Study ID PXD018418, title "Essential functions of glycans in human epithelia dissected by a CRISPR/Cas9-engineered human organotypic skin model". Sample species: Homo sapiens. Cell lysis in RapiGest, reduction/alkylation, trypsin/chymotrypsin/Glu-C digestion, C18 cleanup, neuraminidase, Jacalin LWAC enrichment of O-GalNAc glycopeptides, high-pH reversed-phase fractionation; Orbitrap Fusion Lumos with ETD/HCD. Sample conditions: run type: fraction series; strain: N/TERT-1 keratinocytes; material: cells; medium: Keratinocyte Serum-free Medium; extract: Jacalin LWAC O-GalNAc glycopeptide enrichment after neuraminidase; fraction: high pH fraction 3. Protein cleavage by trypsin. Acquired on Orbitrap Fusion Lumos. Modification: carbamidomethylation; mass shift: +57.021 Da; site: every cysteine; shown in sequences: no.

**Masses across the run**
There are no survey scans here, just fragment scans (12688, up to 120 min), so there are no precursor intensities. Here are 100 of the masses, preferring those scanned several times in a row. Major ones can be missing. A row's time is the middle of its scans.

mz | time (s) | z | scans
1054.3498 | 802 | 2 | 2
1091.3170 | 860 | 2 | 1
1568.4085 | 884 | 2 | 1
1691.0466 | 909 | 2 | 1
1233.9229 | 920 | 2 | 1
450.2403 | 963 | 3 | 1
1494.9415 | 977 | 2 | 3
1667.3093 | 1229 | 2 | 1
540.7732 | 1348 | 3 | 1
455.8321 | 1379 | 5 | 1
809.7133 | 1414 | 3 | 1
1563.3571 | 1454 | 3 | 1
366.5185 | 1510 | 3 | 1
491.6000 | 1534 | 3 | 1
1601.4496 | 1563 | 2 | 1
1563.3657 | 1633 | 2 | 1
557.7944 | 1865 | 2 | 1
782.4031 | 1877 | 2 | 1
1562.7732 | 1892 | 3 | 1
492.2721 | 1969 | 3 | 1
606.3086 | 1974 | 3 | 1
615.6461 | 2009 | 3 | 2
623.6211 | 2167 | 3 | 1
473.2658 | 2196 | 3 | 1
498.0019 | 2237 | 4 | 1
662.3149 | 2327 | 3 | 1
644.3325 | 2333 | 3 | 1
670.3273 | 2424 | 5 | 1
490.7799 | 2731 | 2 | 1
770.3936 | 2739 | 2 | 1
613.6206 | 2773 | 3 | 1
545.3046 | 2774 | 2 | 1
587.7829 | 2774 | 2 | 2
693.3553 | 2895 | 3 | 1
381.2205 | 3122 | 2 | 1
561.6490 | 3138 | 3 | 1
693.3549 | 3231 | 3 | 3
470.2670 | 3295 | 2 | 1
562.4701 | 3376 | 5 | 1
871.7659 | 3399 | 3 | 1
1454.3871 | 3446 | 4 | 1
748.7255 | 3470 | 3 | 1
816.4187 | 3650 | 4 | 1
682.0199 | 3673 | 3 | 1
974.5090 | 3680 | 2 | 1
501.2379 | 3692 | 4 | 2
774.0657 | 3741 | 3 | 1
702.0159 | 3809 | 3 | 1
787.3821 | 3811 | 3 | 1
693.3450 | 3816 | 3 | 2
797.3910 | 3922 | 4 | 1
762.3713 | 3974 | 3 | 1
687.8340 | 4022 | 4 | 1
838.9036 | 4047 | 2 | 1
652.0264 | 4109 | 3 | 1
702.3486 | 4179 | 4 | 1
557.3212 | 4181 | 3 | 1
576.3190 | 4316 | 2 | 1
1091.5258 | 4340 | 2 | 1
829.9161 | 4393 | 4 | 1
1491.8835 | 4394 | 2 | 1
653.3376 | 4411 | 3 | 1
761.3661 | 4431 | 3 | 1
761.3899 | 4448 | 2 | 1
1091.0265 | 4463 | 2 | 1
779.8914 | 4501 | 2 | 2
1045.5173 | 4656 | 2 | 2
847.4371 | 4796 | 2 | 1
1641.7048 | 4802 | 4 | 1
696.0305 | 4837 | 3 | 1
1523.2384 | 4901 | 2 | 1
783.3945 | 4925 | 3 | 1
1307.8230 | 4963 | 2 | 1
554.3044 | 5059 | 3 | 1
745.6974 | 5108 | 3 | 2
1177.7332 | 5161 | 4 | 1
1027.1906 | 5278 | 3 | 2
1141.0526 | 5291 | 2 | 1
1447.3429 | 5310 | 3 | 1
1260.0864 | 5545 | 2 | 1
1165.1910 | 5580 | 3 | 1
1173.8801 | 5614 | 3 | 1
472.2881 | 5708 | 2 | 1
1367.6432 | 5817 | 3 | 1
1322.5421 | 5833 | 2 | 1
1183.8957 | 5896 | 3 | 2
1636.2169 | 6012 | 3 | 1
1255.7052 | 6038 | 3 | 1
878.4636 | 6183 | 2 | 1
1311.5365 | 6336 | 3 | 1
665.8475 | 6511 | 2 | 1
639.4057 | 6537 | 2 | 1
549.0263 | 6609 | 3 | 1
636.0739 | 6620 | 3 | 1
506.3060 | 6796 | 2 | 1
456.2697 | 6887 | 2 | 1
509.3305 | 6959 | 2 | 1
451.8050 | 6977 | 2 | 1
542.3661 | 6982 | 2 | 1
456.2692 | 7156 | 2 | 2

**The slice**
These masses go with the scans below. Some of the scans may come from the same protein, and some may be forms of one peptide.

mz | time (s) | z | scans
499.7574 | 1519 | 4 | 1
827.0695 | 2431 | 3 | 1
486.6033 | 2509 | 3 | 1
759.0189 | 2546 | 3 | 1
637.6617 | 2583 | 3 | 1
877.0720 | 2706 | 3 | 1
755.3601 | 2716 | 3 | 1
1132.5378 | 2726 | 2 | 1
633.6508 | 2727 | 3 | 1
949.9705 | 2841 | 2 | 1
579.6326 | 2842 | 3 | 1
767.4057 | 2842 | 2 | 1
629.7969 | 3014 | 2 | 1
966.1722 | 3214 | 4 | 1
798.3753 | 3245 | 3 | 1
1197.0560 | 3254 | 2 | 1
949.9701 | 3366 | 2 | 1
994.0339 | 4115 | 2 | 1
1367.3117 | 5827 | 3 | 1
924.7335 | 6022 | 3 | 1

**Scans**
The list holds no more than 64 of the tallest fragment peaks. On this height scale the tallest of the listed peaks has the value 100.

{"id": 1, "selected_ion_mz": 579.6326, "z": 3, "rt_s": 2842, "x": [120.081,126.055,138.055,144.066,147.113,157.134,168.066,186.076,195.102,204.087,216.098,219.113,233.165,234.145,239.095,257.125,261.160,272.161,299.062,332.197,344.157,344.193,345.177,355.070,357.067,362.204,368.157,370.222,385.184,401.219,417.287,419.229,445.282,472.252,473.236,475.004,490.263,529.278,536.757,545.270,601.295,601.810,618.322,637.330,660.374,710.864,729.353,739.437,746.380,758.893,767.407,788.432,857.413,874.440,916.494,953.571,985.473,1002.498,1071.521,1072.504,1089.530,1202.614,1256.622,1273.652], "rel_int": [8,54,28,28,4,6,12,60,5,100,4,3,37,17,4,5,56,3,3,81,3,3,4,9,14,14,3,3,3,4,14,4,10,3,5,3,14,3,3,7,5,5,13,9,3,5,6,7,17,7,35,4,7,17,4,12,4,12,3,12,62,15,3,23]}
Ranking:
1. IFAISQQQQQQSK with O-linked sugar of composition HexNAc1 (+203.079 Da) (unlocalised): very likely
Source protein: Dermatan-sulfate epimerase (DSE, Q9UL01)
Annotated peaks: F immonium (120.081), HexNAc fragment (138.055), HexNAc fragment (144.066), y1 (147.113), HexNAc-2H2O (168.066), HexNAc-H2O (186.076), HexNAc (204.087), internal-SQ (216.098), internal-FA (219.113), a2 (233.165), y2 (234.145), internal-QQ (257.125), b2 (261.160), internal-AIS (272.161), b3 (332.197), internal-SQQ (344.157), y3-H2O (344.193), y3-NH3 (345.177), y3 (362.204), internal-QQQ (385.184), a4 (417.287), internal-FAIS (419.229), b4 (445.282), y4-H2O (472.252), y4-NH3 (473.236), y4 (490.263), y9-NH3++ (536.757), y9++ (545.270), y5-NH3 (601.295), y10++ (601.810), y5 (618.322), y11++ (637.330), b6 (660.374), y12++ (710.864), y6-NH3 (729.353), y6 (746.380), Y0++ (767.407), b7 (788.432), y7-NH3 (857.413), y7 (874.440), b8 (916.494), y8-NH3 (985.473), y8 (1002.498), y9-H2O (1071.521), y9-NH3 (1072.504), y9 (1089.530), y10 (1202.614), y11-NH3 (1256.622), y11 (1273.652)

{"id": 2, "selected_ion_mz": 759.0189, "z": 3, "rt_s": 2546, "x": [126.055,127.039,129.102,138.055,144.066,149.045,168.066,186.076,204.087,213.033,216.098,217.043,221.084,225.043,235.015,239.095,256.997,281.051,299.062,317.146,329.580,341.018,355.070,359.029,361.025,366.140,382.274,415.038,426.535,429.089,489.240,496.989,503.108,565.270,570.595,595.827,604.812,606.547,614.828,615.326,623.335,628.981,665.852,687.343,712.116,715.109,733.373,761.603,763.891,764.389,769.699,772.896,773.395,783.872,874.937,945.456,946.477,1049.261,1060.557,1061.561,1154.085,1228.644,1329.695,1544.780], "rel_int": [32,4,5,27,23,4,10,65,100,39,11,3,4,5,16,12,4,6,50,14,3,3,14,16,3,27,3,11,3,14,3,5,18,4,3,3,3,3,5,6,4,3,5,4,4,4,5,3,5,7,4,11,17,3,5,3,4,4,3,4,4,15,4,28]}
Ranking: unidentified

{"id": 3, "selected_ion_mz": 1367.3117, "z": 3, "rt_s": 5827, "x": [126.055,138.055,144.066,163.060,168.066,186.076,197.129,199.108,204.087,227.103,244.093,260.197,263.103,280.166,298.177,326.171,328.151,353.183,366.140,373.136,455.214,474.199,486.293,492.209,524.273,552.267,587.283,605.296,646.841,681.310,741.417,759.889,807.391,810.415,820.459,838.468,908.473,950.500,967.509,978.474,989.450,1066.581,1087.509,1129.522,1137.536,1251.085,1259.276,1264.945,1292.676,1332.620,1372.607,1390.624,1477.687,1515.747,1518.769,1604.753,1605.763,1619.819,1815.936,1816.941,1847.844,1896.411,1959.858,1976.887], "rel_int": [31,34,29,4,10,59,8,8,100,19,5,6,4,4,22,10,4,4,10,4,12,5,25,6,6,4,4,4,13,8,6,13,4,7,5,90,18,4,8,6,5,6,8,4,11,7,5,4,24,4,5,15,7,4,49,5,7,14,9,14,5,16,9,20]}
Ranking: unassigned

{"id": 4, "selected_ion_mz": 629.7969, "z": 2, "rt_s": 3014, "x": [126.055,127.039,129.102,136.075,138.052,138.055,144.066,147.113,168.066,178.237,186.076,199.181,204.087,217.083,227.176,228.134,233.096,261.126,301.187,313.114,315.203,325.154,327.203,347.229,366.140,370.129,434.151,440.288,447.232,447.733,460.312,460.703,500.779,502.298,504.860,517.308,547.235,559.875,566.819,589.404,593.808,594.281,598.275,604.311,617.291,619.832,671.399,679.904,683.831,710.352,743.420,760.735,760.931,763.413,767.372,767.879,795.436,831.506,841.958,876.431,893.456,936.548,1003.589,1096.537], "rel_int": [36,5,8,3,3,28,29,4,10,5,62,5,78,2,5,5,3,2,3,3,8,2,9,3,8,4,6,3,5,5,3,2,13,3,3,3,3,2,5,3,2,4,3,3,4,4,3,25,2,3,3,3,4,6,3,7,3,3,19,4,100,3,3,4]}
Ranking:
1. CSWLVTK with O-linked sugar of composition HexNAc1Hex1 (+365.132 Da) (unlocalised): very likely
Source protein: Tumor necrosis factor receptor superfamily member 14 (TNFRSF14, Q92956)
Annotated peaks: y1-H2O (129.102), HexNAc fragment (138.055), HexNAc fragment (144.066), y1 (147.113), HexNAc-2H2O (168.066), HexNAc-H2O (186.076), HexNAc (204.087), y3 (347.229), HexHexNAc (366.140), b3 (434.151), Y0++ (447.232), Y0++ isotope (447.733), y4 (460.312), b4 (547.235), Y0 (893.456), Y1 (1096.537)

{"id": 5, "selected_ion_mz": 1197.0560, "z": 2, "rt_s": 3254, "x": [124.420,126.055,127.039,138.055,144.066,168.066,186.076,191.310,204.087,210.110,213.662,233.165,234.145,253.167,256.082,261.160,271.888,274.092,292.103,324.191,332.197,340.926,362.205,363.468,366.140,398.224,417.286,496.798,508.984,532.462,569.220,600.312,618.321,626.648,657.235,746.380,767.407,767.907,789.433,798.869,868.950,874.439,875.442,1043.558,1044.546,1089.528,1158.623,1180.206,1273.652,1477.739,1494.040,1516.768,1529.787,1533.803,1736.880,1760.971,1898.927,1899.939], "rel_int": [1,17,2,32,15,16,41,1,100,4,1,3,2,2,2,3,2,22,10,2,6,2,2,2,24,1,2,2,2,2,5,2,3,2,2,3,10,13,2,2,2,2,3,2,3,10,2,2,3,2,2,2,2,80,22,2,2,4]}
Ranking:
1. IFAISQQQQQQSK with O-linked sugar of composition HexNAc2Hex1NeuAc1 (+859.307 Da); the site is not settled: very likely
Source protein: Dermatan-sulfate epimerase (DSE, Q9UL01)
Annotated peaks: HexNAc fragment (138.055), HexNAc fragment (144.066), HexNAc-2H2O (168.066), HexNAc-H2O (186.076), HexNAc (204.087), a2 (233.165), y2 (234.145), b2 (261.160), NeuAc-H2O (274.092), NeuAc (292.103), b3 (332.197), y3 (362.205), HexHexNAc (366.140), y5-H2O (600.312), y5 (618.321), HexHexNAcNeuAc (657.235), y6 (746.380), Y0++ (767.407), Y0++ isotope (767.907), Y1++ (868.950), y7 (874.439), b9 (1044.546), y9 (1089.528), y11 (1273.652), Y0 (1533.803), Y1 (1736.880)

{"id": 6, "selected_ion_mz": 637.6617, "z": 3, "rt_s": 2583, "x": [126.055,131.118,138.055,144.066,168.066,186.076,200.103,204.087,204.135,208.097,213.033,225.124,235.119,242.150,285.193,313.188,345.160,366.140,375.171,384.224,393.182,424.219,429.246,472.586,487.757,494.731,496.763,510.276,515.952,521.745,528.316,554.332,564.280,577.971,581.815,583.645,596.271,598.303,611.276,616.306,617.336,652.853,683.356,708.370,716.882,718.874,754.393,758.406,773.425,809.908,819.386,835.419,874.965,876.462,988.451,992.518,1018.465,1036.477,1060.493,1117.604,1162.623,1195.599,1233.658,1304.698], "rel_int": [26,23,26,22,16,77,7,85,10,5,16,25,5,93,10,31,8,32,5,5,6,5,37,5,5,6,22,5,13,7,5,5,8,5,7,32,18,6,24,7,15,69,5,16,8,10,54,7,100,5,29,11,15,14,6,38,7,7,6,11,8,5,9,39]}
Ranking:
1. LQAAGLPHT[+365.1322]EVPQGK: very likely
Source protein: Golgi membrane protein 1 (GOLM1, Q8NBJ4)
Annotated peaks: HexNAc fragment (138.055), HexNAc fragment (144.066), HexNAc-2H2O (168.066), HexNAc-H2O (186.076), internal-QA (200.103), HexNAc (204.087), y2 (204.135), b2-NH3 (225.124), internal-PH (235.119), b2 (242.150), a3 (285.193), b3 (313.188), HexHexNAc (366.140), b4 (384.224), b5-NH3 (424.219), y4 (429.246), y9-H2O++ (487.757), y9++ (496.763), Y0+++ (515.952), y5 (528.316), b6 (554.332), internal-PHTEV (564.280), y11++ (581.815), Y1+++ (583.645), y12++ (617.336), y13++ (652.853), y14-NH3++ (708.370), y14++ (716.882), y7 (758.406), Y0++ (773.425), Y1++ (874.965), y9 (992.518), b11 (1117.604), y11 (1162.623), y12 (1233.658), y13 (1304.698)

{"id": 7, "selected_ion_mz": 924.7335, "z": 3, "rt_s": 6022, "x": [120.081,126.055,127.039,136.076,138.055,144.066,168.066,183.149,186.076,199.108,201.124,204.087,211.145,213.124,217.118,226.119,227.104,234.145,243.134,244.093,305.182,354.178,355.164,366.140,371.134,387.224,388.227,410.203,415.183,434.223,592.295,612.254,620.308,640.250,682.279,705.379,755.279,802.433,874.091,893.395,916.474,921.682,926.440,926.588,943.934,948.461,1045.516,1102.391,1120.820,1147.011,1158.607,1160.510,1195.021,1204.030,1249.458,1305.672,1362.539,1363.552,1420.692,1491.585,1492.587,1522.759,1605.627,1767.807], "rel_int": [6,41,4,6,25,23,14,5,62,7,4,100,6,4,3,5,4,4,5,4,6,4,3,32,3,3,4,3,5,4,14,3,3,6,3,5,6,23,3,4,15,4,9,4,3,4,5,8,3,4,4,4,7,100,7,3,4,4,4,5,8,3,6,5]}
Ranking:
1. DSWNHDMTDFLENPLGTEASK with O-linked sugar of composition HexNAc1Hex1 (+365.132 Da); the site is not settled: very likely
Source protein: Receptor-type tyrosine-protein phosphatase gamma (PTPRG, P23470)
Annotated peaks: F immonium (120.081), HexNAc fragment (138.055), HexNAc fragment (144.066), HexNAc-2H2O (168.066), internal-PL-CO (183.149), HexNAc-H2O (186.076), HexNAc (204.087), internal-PL (211.145), y2-NH3 (217.118), y2 (234.145), internal-LE (243.134), internal-EN (244.093), y3 (305.182), HexHexNAc (366.140), b3-H2O (371.134), y4 (434.223), y6 (592.295), a5 (612.254), b5 (640.250), y7 (705.379), b6 (755.279), y8 (802.433), y9 (916.474), y17-H2O++ (943.934), y10 (1045.516), b9 (1102.391), y11 (1158.607), Y0++ (1204.030), b10 (1249.458), y12 (1305.672), b11 (1362.539), b11 isotope (1363.552), y13 (1420.692), b12 (1491.585), b12 isotope (1492.587), b13 (1605.627), y16 (1767.807)

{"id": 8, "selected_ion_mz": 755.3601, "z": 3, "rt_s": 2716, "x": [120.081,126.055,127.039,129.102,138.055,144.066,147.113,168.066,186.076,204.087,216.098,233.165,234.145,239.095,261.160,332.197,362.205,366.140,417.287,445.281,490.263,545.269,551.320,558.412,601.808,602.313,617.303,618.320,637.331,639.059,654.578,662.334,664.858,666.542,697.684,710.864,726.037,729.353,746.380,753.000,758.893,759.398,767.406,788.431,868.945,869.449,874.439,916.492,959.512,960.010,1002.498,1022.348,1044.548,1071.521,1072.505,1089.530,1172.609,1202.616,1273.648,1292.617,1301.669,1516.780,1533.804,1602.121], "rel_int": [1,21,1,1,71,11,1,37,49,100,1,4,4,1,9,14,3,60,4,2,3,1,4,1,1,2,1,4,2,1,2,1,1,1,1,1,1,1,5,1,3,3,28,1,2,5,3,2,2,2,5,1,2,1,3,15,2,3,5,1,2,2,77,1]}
Ranking:
1. IFAISQQQQQQSK and O-linked sugar of composition HexNAc2Hex2 (+730.264 Da), position not fixed by the fragments: very likely
Source protein: Dermatan-sulfate epimerase (DSE, Q9UL01)
Annotated peaks: F immonium (120.081), y1-H2O (129.102), HexNAc fragment (138.055), HexNAc fragment (144.066), y1 (147.113), HexNAc-2H2O (168.066), HexNAc-H2O (186.076), HexNAc (204.087), internal-SQ (216.098), a2 (233.165), y2 (234.145), b2 (261.160), b3 (332.197), y3 (362.205), HexHexNAc (366.140), a4 (417.287), b4 (445.281), y4 (490.263), y9++ (545.269), y10++ (601.808), y5 (618.320), y11++ (637.331), y12++ (710.864), y6-NH3 (729.353), y6 (746.380), Y0++ (767.406), b7 (788.431), Y1++ (868.945), Y1++ isotope (869.449), y7 (874.439), b8 (916.492), y8 (1002.498), b9 (1044.548), y9-H2O (1071.521), y9-NH3 (1072.505), y9 (1089.530), b10 (1172.609), y10 (1202.616), y11 (1273.648), Y0 (1533.804)

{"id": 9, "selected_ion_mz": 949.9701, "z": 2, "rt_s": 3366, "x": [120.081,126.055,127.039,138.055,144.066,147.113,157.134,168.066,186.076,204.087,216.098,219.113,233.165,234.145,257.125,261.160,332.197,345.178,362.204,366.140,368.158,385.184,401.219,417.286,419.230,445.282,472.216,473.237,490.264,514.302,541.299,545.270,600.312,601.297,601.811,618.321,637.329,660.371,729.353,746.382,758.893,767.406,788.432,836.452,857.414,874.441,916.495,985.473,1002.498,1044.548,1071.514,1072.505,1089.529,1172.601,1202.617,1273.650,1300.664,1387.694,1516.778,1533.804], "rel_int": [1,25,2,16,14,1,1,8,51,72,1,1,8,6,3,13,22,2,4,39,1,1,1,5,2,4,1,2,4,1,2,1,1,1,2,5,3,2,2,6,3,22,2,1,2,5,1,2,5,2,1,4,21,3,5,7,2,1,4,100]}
Ranking:
1. IFAISQQQQQQSK with O-linked sugar of composition HexNAc1Hex1 (+365.132 Da); the site is not settled: very likely
Source protein: Dermatan-sulfate epimerase (DSE, Q9UL01)
Annotated peaks: F immonium (120.081), HexNAc fragment (138.055), HexNAc fragment (144.066), y1 (147.113), HexNAc-2H2O (168.066), HexNAc-H2O (186.076), HexNAc (204.087), internal-SQ (216.098), internal-FA (219.113), a2 (233.165), y2 (234.145), internal-QQ (257.125), b2 (261.160), b3 (332.197), y3-NH3 (345.178), y3 (362.204), HexHexNAc (366.140), internal-QQQ (385.184), a4 (417.286), internal-FAIS (419.230), b4 (445.282), internal-SQQQ (472.216), y4-NH3 (473.237), y4 (490.264), b5-H2O (514.302), y9++ (545.270), y5-H2O (600.312), y5-NH3 (601.297), y10++ (601.811), y5 (618.321), y11++ (637.329), b6 (660.371), y6-NH3 (729.353), y6 (746.382), Y0++ (767.406), b7 (788.432), y7-NH3 (857.414), y7 (874.441), b8 (916.495), y8-NH3 (985.473), y8 (1002.498), b9 (1044.548), y9-H2O (1071.514), y9-NH3 (1072.505), y9 (1089.529), b10 (1172.601), y10 (1202.617), y11 (1273.650), b11 (1300.664), b12 (1387.694), Y0 (1533.804)

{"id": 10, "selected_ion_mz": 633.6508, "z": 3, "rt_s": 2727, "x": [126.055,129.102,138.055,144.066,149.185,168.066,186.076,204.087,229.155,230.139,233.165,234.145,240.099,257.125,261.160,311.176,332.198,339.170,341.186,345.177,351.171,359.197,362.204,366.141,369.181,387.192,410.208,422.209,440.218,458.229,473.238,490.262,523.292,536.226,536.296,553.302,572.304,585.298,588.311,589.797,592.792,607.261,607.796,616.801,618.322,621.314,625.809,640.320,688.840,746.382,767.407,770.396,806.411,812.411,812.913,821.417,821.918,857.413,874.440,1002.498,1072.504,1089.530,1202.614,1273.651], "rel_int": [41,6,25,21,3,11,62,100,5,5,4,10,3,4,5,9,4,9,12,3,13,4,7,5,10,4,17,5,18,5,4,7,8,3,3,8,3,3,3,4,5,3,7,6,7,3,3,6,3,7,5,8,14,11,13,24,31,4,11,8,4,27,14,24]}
Ranking:
1. IFAISQQQQQQSK + O-linked sugar of composition HexNAc1Hex1 (+365.132 Da) (site open): very likely
Source protein: Dermatan-sulfate epimerase (DSE, Q9UL01)
Annotated peaks: y1-H2O (129.102), HexNAc fragment (138.055), HexNAc fragment (144.066), HexNAc-2H2O (168.066), HexNAc-H2O (186.076), HexNAc (204.087), a2 (233.165), y2 (234.145), internal-QQ (257.125), b2 (261.160), b3 (332.198), y3-NH3 (345.177), y3 (362.204), HexHexNAc (366.141), y4-NH3 (473.238), y4 (490.262), y5 (618.322), y6 (746.382), Y0++ (767.407), y7-NH3 (857.413), y7 (874.440), y8 (1002.498), y9-NH3 (1072.504), y9 (1089.530), y10 (1202.614), y11 (1273.651)

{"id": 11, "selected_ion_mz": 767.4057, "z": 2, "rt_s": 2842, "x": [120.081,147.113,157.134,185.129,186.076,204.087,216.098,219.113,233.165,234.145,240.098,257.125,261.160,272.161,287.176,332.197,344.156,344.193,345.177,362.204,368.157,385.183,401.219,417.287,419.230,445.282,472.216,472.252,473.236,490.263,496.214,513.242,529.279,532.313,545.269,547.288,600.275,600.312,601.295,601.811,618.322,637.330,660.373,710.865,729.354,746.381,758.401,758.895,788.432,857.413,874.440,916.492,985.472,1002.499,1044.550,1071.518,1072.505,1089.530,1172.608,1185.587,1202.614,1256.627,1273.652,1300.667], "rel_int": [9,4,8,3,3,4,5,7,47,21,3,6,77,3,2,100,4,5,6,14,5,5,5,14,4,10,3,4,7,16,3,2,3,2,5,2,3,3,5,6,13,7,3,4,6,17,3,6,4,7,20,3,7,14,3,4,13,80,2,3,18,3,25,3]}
Ranking:
1. IFAISQQQQQQSK: near certain
Source protein: Dermatan-sulfate epimerase (DSE, Q9UL01)
Annotated peaks: F immonium (120.081), y1 (147.113), internal-AI-CO (157.134), internal-AI (185.129), internal-SQ (216.098), internal-FA (219.113), a2 (233.165), y2 (234.145), internal-QQ (257.125), b2 (261.160), internal-AIS (272.161), b3 (332.197), internal-SQQ (344.156), y3-H2O (344.193), y3-NH3 (345.177), y3 (362.204), internal-QQQ (385.183), a4 (417.287), internal-FAIS (419.230), b4 (445.282), internal-SQQQ (472.216), y4-H2O (472.252), y4-NH3 (473.236), y4 (490.263), internal-QQQQ (513.242), b5 (532.313), y9++ (545.269), y5-H2O (600.312), y5-NH3 (601.295), y10++ (601.811), y5 (618.322), y11++ (637.330), b6 (660.373), y12++ (710.865), y6-NH3 (729.354), y6 (746.381), prec-H2O++ (758.401), prec-NH3++ (758.895), b7 (788.432), y7-NH3 (857.413), y7 (874.440), b8 (916.492), y8-NH3 (985.472), y8 (1002.499), b9 (1044.550), y9-H2O (1071.518), y9-NH3 (1072.505), y9 (1089.530), b10 (1172.608), y10-NH3 (1185.587), y10 (1202.614), y11-NH3 (1256.627), y11 (1273.652), b11 (1300.667)

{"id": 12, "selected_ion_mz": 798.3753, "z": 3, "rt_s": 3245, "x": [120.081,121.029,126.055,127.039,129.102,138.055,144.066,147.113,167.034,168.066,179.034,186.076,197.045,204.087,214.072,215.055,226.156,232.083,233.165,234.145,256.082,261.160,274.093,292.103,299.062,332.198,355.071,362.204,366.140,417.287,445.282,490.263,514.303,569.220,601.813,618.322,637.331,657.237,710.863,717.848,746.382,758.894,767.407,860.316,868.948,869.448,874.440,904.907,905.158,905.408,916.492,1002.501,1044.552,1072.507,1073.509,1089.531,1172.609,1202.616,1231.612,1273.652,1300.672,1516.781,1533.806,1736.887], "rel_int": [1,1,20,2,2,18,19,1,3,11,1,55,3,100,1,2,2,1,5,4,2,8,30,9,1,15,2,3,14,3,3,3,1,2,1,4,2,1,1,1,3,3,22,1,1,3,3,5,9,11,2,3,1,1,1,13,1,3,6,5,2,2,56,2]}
Ranking:
1. IFAISQQQQQQSK, carrying O-linked sugar of composition HexNAc2Hex1NeuAc1 (+859.307 Da) at an undetermined site: very likely
Source protein: Dermatan-sulfate epimerase (DSE, Q9UL01)
Annotated peaks: F immonium (120.081), y1-H2O (129.102), HexNAc fragment (138.055), HexNAc fragment (144.066), y1 (147.113), HexNAc-2H2O (168.066), HexNAc-H2O (186.076), HexNAc (204.087), a2 (233.165), y2 (234.145), b2 (261.160), NeuAc-H2O (274.093), NeuAc (292.103), b3 (332.198), y3 (362.204), HexHexNAc (366.140), a4 (417.287), b4 (445.282), y4 (490.263), b5-H2O (514.303), y10++ (601.813), y5 (618.322), y11++ (637.331), HexHexNAcNeuAc (657.237), y12++ (710.863), y6 (746.382), Y0++ (767.407), Y1++ (868.948), y7 (874.440), b8 (916.492), y8 (1002.501), b9 (1044.552), y9-NH3 (1072.507), y9-NH3 isotope (1073.509), y9 (1089.531), b10 (1172.609), y10 (1202.616), y11 (1273.652), b11 (1300.672), Y0 (1533.806), Y1 (1736.887)

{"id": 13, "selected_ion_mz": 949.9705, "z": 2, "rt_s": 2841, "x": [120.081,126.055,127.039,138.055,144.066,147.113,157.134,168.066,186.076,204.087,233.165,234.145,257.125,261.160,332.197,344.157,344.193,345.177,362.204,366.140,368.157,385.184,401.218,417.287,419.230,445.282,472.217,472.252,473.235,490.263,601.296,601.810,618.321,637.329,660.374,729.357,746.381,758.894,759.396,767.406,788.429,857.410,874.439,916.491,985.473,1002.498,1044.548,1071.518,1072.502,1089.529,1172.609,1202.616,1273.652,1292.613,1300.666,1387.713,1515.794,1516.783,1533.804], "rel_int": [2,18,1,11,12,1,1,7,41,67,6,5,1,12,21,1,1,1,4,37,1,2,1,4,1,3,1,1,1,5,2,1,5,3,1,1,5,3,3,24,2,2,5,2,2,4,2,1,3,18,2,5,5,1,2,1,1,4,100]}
Ranking:
1. IFAISQQQQQQSK with O-linked sugar of composition HexNAc1Hex1 (+365.132 Da); the site is not settled: very likely
Source protein: Dermatan-sulfate epimerase (DSE, Q9UL01)
Annotated peaks: F immonium (120.081), HexNAc fragment (138.055), HexNAc fragment (144.066), y1 (147.113), HexNAc-2H2O (168.066), HexNAc-H2O (186.076), HexNAc (204.087), a2 (233.165), y2 (234.145), internal-QQ (257.125), b2 (261.160), b3 (332.197), internal-SQQ (344.157), y3-H2O (344.193), y3-NH3 (345.177), y3 (362.204), HexHexNAc (366.140), internal-QQQ (385.184), a4 (417.287), internal-FAIS (419.230), b4 (445.282), internal-SQQQ (472.217), y4-H2O (472.252), y4-NH3 (473.235), y4 (490.263), y5-NH3 (601.296), y10++ (601.810), y5 (618.321), y11++ (637.329), b6 (660.374), y6-NH3 (729.357), y6 (746.381), Y0++ (767.406), b7 (788.429), y7-NH3 (857.410), y7 (874.439), b8 (916.491), y8-NH3 (985.473), y8 (1002.498), b9 (1044.548), y9-H2O (1071.518), y9-NH3 (1072.502), y9 (1089.529), b10 (1172.609), y10 (1202.616), y11 (1273.652), b11 (1300.666), Y0 (1533.804)

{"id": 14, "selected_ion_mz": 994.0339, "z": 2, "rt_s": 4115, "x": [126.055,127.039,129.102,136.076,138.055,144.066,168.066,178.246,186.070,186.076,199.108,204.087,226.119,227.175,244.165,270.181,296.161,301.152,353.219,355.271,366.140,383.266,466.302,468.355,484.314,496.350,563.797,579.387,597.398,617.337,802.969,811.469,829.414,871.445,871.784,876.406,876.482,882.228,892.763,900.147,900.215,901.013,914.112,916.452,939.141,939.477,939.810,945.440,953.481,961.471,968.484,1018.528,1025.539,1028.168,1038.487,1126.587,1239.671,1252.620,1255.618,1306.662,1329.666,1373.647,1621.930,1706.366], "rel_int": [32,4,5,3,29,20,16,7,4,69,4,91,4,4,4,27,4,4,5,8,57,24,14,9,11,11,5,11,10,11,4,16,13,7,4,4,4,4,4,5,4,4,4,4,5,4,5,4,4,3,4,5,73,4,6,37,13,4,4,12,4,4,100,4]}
Ranking:
1. LGVLITPVPDAQAATR, carrying O-linked sugar of composition HexNAc1Hex1 (+365.132 Da) at an undetermined site: very likely
Source protein: Fractalkine (CX3CL1, P78423)
Annotated peaks: HexNAc fragment (138.055), HexNAc fragment (144.066), HexNAc-2H2O (168.066), HexNAc-H2O (186.076), internal-TP (199.108), HexNAc (204.087), internal-LI (227.175), b3 (270.181), a4 (355.271), HexHexNAc (366.140), b4 (383.266), a5 (468.355), b5 (496.350), y11++ (563.797), b6-H2O (579.387), b6 (597.398), y6 (617.337), Y0++ (811.469), y8 (829.414), y10 (1025.539), y11 (1126.587), y12 (1239.671), Y0 (1621.930)

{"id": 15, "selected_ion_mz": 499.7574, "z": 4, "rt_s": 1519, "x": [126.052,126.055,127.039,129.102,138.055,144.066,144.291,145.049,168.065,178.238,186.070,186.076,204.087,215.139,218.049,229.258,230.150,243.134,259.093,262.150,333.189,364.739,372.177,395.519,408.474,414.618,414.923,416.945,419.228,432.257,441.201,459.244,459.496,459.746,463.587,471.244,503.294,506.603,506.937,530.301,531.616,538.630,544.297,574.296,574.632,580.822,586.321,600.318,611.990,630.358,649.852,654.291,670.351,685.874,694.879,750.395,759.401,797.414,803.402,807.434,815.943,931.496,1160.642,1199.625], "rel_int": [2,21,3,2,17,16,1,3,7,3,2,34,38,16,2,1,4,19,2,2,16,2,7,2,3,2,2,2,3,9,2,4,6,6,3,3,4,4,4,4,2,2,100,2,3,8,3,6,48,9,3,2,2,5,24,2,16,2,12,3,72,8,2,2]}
Ranking:
1. IEEVTKKGNEAVASR with O-linked sugar of composition HexNAc1Hex1 (+365.132 Da) (unlocalised): very likely
Source protein: Golgi membrane protein 1 (GOLM1, Q8NBJ4)
Annotated peaks: HexNAc fragment (138.055), HexNAc fragment (144.066), HexNAc-2H2O (168.065), HexNAc-H2O (186.076), HexNAc (204.087), a2 (215.139), internal-TK (230.150), b2 (243.134), internal-EE (259.093), y2 (262.150), y3 (333.189), b3 (372.177), Y0++++ (408.474), y4 (432.257), Y1++++ (459.244), Y1++++ isotope (459.496), Y1++++ 2nd isotope (459.746), y13+++ (463.587), b4 (471.244), y5 (503.294), y14+++ (506.603), y14+++ isotope (506.937), y10++ (530.301), Y0+++ (544.297), y11++ (580.822), b11++ (600.318), Y1+++ (611.990), y12++ (630.358), b12++ (649.852), y13-H2O++ (685.874), y13++ (694.879), y14-H2O++ (750.395), y14++ (759.401), y8 (803.402), Y0++ (815.943), y9 (931.496), y11 (1160.642), b11 (1199.625)

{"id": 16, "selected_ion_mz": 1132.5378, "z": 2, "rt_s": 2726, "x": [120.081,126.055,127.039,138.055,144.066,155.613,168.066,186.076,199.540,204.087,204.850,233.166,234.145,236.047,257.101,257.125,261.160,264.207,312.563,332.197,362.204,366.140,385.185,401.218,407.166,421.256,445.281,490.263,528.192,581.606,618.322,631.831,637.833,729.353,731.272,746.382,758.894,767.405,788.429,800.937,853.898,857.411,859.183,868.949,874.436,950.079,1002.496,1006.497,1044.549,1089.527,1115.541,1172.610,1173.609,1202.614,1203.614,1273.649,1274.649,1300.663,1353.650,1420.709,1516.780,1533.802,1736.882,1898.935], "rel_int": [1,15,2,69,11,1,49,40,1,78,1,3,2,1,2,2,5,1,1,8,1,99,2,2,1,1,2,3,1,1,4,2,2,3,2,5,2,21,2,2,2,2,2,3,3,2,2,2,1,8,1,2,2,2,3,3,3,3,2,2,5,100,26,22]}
Ranking:
1. IFAISQQQQQQSK + O-linked sugar of composition HexNAc2Hex2 (+730.264 Da) (site open): very likely
Source protein: Dermatan-sulfate epimerase (DSE, Q9UL01)
Annotated peaks: F immonium (120.081), HexNAc fragment (138.055), HexNAc fragment (144.066), HexNAc-2H2O (168.066), HexNAc-H2O (186.076), HexNAc (204.087), a2 (233.166), y2 (234.145), internal-QQ (257.125), b2 (261.160), b3 (332.197), y3 (362.204), HexHexNAc (366.140), internal-QQQ (385.185), b4 (445.281), y4 (490.263), Hex2HexNAc (528.192), y5 (618.322), y6-NH3 (729.353), y6 (746.382), Y0++ (767.405), b7 (788.429), y7-NH3 (857.411), Y1++ (868.949), y7 (874.436), y8 (1002.496), b9 (1044.549), y9 (1089.527), b10 (1172.610), b10 isotope (1173.609), y10 (1202.614), y10 isotope (1203.614), y11 (1273.649), y11 isotope (1274.649), b11 (1300.663), y12 (1420.709), Y0 (1533.802), Y1 (1736.882)

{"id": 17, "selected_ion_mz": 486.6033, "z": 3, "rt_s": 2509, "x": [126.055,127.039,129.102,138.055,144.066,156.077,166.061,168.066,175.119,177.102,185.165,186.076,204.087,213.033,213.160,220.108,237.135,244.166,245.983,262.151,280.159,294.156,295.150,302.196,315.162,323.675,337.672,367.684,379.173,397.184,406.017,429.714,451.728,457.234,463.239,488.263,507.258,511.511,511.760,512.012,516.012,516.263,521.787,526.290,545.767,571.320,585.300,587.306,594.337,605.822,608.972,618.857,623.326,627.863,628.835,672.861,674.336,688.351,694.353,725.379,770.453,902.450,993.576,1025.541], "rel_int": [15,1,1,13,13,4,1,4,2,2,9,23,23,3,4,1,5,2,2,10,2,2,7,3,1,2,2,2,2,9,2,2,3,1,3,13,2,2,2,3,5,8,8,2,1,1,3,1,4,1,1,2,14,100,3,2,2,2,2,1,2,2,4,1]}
Ranking:
1. LVSTLRPPESR with O-linked sugar of composition HexNAc1 (+203.079 Da) (unlocalised): very likely
Source protein: Peptidyl-glycine alpha-amidating monooxygenase (PAM, P19021)
Annotated peaks: HexNAc fragment (138.055), HexNAc fragment (144.066), HexNAc-2H2O (168.066), y1 (175.119), a2 (185.165), HexNAc-H2O (186.076), HexNAc (204.087), b2 (213.160), y2 (262.151), y9++ (521.787), y10++ (571.320), y5 (585.300), Y0++ (627.863), b9 (993.576), y9-NH3 (1025.541)

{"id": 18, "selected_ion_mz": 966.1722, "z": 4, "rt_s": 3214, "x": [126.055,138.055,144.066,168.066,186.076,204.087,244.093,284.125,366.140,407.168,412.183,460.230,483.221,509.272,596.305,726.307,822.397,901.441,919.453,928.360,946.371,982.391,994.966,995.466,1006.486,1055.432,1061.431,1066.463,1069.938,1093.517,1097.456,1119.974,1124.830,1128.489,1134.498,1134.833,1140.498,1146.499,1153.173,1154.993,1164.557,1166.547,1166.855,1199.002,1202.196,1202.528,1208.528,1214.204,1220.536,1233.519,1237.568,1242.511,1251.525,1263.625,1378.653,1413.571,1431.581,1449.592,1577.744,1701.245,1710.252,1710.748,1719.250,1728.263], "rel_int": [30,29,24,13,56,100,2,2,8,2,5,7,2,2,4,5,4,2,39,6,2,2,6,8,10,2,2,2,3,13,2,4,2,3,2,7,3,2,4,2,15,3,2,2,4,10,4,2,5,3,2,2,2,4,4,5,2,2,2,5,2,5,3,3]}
Ranking: unassigned

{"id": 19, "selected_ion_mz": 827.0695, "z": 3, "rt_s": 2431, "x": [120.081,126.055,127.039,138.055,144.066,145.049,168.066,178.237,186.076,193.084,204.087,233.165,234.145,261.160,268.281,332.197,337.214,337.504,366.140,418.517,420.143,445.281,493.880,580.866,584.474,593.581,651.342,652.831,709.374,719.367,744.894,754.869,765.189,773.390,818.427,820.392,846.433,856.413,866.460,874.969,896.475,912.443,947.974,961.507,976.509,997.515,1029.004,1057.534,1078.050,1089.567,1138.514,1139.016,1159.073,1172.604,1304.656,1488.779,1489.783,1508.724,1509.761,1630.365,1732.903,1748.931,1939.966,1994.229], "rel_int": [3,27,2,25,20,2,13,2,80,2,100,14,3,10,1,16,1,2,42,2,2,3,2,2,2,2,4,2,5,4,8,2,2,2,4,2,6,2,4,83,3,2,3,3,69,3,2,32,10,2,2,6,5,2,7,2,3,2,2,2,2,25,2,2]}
Ranking:
1. IFAISQQQQQQSKSK and O-linked sugar of composition HexNAc2Hex2 (+730.264 Da), position not fixed by the fragments: very likely
Source protein: Dermatan-sulfate epimerase (DSE, Q9UL01)
Annotated peaks: F immonium (120.081), HexNAc fragment (138.055), HexNAc fragment (144.066), HexNAc-2H2O (168.066), HexNAc-H2O (186.076), HexNAc (204.087), a2 (233.165), y2 (234.145), b2 (261.160), b3 (332.197), HexHexNAc (366.140), b4 (445.281), Y1+++ (651.342), y11++ (652.831), y12++ (709.374), y13++ (744.894), y14++ (818.427), Y0++ (874.969), y8 (961.507), Y1++ (976.509), y9 (1089.567), b10 (1172.604), y11 (1304.656), y13 (1488.779), y13 isotope (1489.783), Y0 (1748.931)

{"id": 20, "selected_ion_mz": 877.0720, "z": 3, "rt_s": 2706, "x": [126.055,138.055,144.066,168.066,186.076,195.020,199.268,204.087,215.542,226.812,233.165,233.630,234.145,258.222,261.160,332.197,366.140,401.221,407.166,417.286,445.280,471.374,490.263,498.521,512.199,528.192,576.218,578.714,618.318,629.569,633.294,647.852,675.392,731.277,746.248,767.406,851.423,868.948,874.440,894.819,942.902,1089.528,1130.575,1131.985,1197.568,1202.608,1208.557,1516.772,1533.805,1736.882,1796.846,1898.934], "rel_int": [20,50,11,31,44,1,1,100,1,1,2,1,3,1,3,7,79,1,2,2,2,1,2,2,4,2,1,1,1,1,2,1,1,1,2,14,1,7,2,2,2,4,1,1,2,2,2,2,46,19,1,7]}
Ranking:
1. IFAISQQQQQQSK plus O-linked sugar of composition HexNAc3Hex3 (+1095.397 Da), site not determined: very likely
Source protein: Dermatan-sulfate epimerase (DSE, Q9UL01)
Annotated peaks: HexNAc fragment (138.055), HexNAc fragment (144.066), HexNAc-2H2O (168.066), HexNAc-H2O (186.076), HexNAc (204.087), a2 (233.165), y2 (234.145), b2 (261.160), b3 (332.197), HexHexNAc (366.140), a4 (417.286), b4 (445.280), y4 (490.263), Hex2HexNAc (528.192), y5 (618.318), Y0++ (767.406), Y1++ (868.948), y7 (874.440), y9 (1089.528), y10 (1202.608), Y0 (1533.805), Y1 (1736.882)

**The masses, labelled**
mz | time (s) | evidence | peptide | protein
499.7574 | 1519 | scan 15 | IEEVTKKGNEAVASR with O-linked sugar of composition HexNAc1Hex1 (+365.132 Da); the site is not settled | GOLM1
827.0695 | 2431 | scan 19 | IFAISQQQQQQSKSK and O-linked sugar of composition HexNAc2Hex2 (+730.264 Da), position not fixed by the fragments | DSE
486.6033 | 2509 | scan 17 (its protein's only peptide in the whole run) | LVSTLRPPESR + O-linked sugar of composition HexNAc1 (+203.079 Da) (site open) | PAM (rests on one peptide)
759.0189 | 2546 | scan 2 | not assigned | -
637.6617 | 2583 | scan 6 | LQAAGLPHT[+365.1322]EVPQGK | GOLM1
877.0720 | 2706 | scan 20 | IFAISQQQQQQSK with O-linked sugar of composition HexNAc3Hex3 (+1095.397 Da) (unlocalised) | DSE
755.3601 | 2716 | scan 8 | IFAISQQQQQQSK with O-linked sugar of composition HexNAc2Hex2 (+730.264 Da); the site is not settled | DSE
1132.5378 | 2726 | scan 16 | IFAISQQQQQQSK with O-linked sugar of composition HexNAc2Hex2 (+730.264 Da) (unlocalised) | DSE
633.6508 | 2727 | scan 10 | IFAISQQQQQQSK + O-linked sugar of composition HexNAc1Hex1 (+365.132 Da) (site open) | DSE
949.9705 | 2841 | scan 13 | IFAISQQQQQQSK plus O-linked sugar of composition HexNAc1Hex1 (+365.132 Da), site not determined | DSE
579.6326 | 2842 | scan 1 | IFAISQQQQQQSK with O-linked sugar of composition HexNAc1 (+203.079 Da); the site is not settled | DSE
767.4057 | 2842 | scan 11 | IFAISQQQQQQSK | DSE
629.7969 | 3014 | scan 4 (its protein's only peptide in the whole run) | CSWLVTK and O-linked sugar of composition HexNAc1Hex1 (+365.132 Da), position not fixed by the fragments | TNFRSF14 (rests on one peptide)
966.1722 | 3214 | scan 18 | not assigned | -
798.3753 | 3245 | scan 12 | IFAISQQQQQQSK and O-linked sugar of composition HexNAc2Hex1NeuAc1 (+859.307 Da), position not fixed by the fragments | DSE
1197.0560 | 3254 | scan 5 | IFAISQQQQQQSK plus O-linked sugar of composition HexNAc2Hex1NeuAc1 (+859.307 Da), site not determined | DSE
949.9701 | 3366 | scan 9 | IFAISQQQQQQSK plus O-linked sugar of composition HexNAc1Hex1 (+365.132 Da), site not determined | DSE
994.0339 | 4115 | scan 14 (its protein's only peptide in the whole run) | LGVLITPVPDAQAATR and O-linked sugar of composition HexNAc1Hex1 (+365.132 Da), position not fixed by the fragments | CX3CL1 (rests on one peptide)
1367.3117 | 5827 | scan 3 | not assigned | -
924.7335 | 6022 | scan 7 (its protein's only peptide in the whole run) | DSWNHDMTDFLENPLGTEASK and O-linked sugar of composition HexNAc1Hex1 (+365.132 Da), position not fixed by the fragments | PTPRG (rests on one peptide)

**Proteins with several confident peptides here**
- Scans 1, 5, 8, 9, 10, 11, 12, 13, 16, 19 and 20: 2 peptides of Dermatan-sulfate epimerase (DSE, Q9UL01). These scans cover residues 793-807 of its 958 residues.
- Scans 6 and 15: 2 peptides of Golgi membrane protein 1 (GOLM1, Q8NBJ4). These scans cover residues 174-188 and 210-224 of its 401 residues.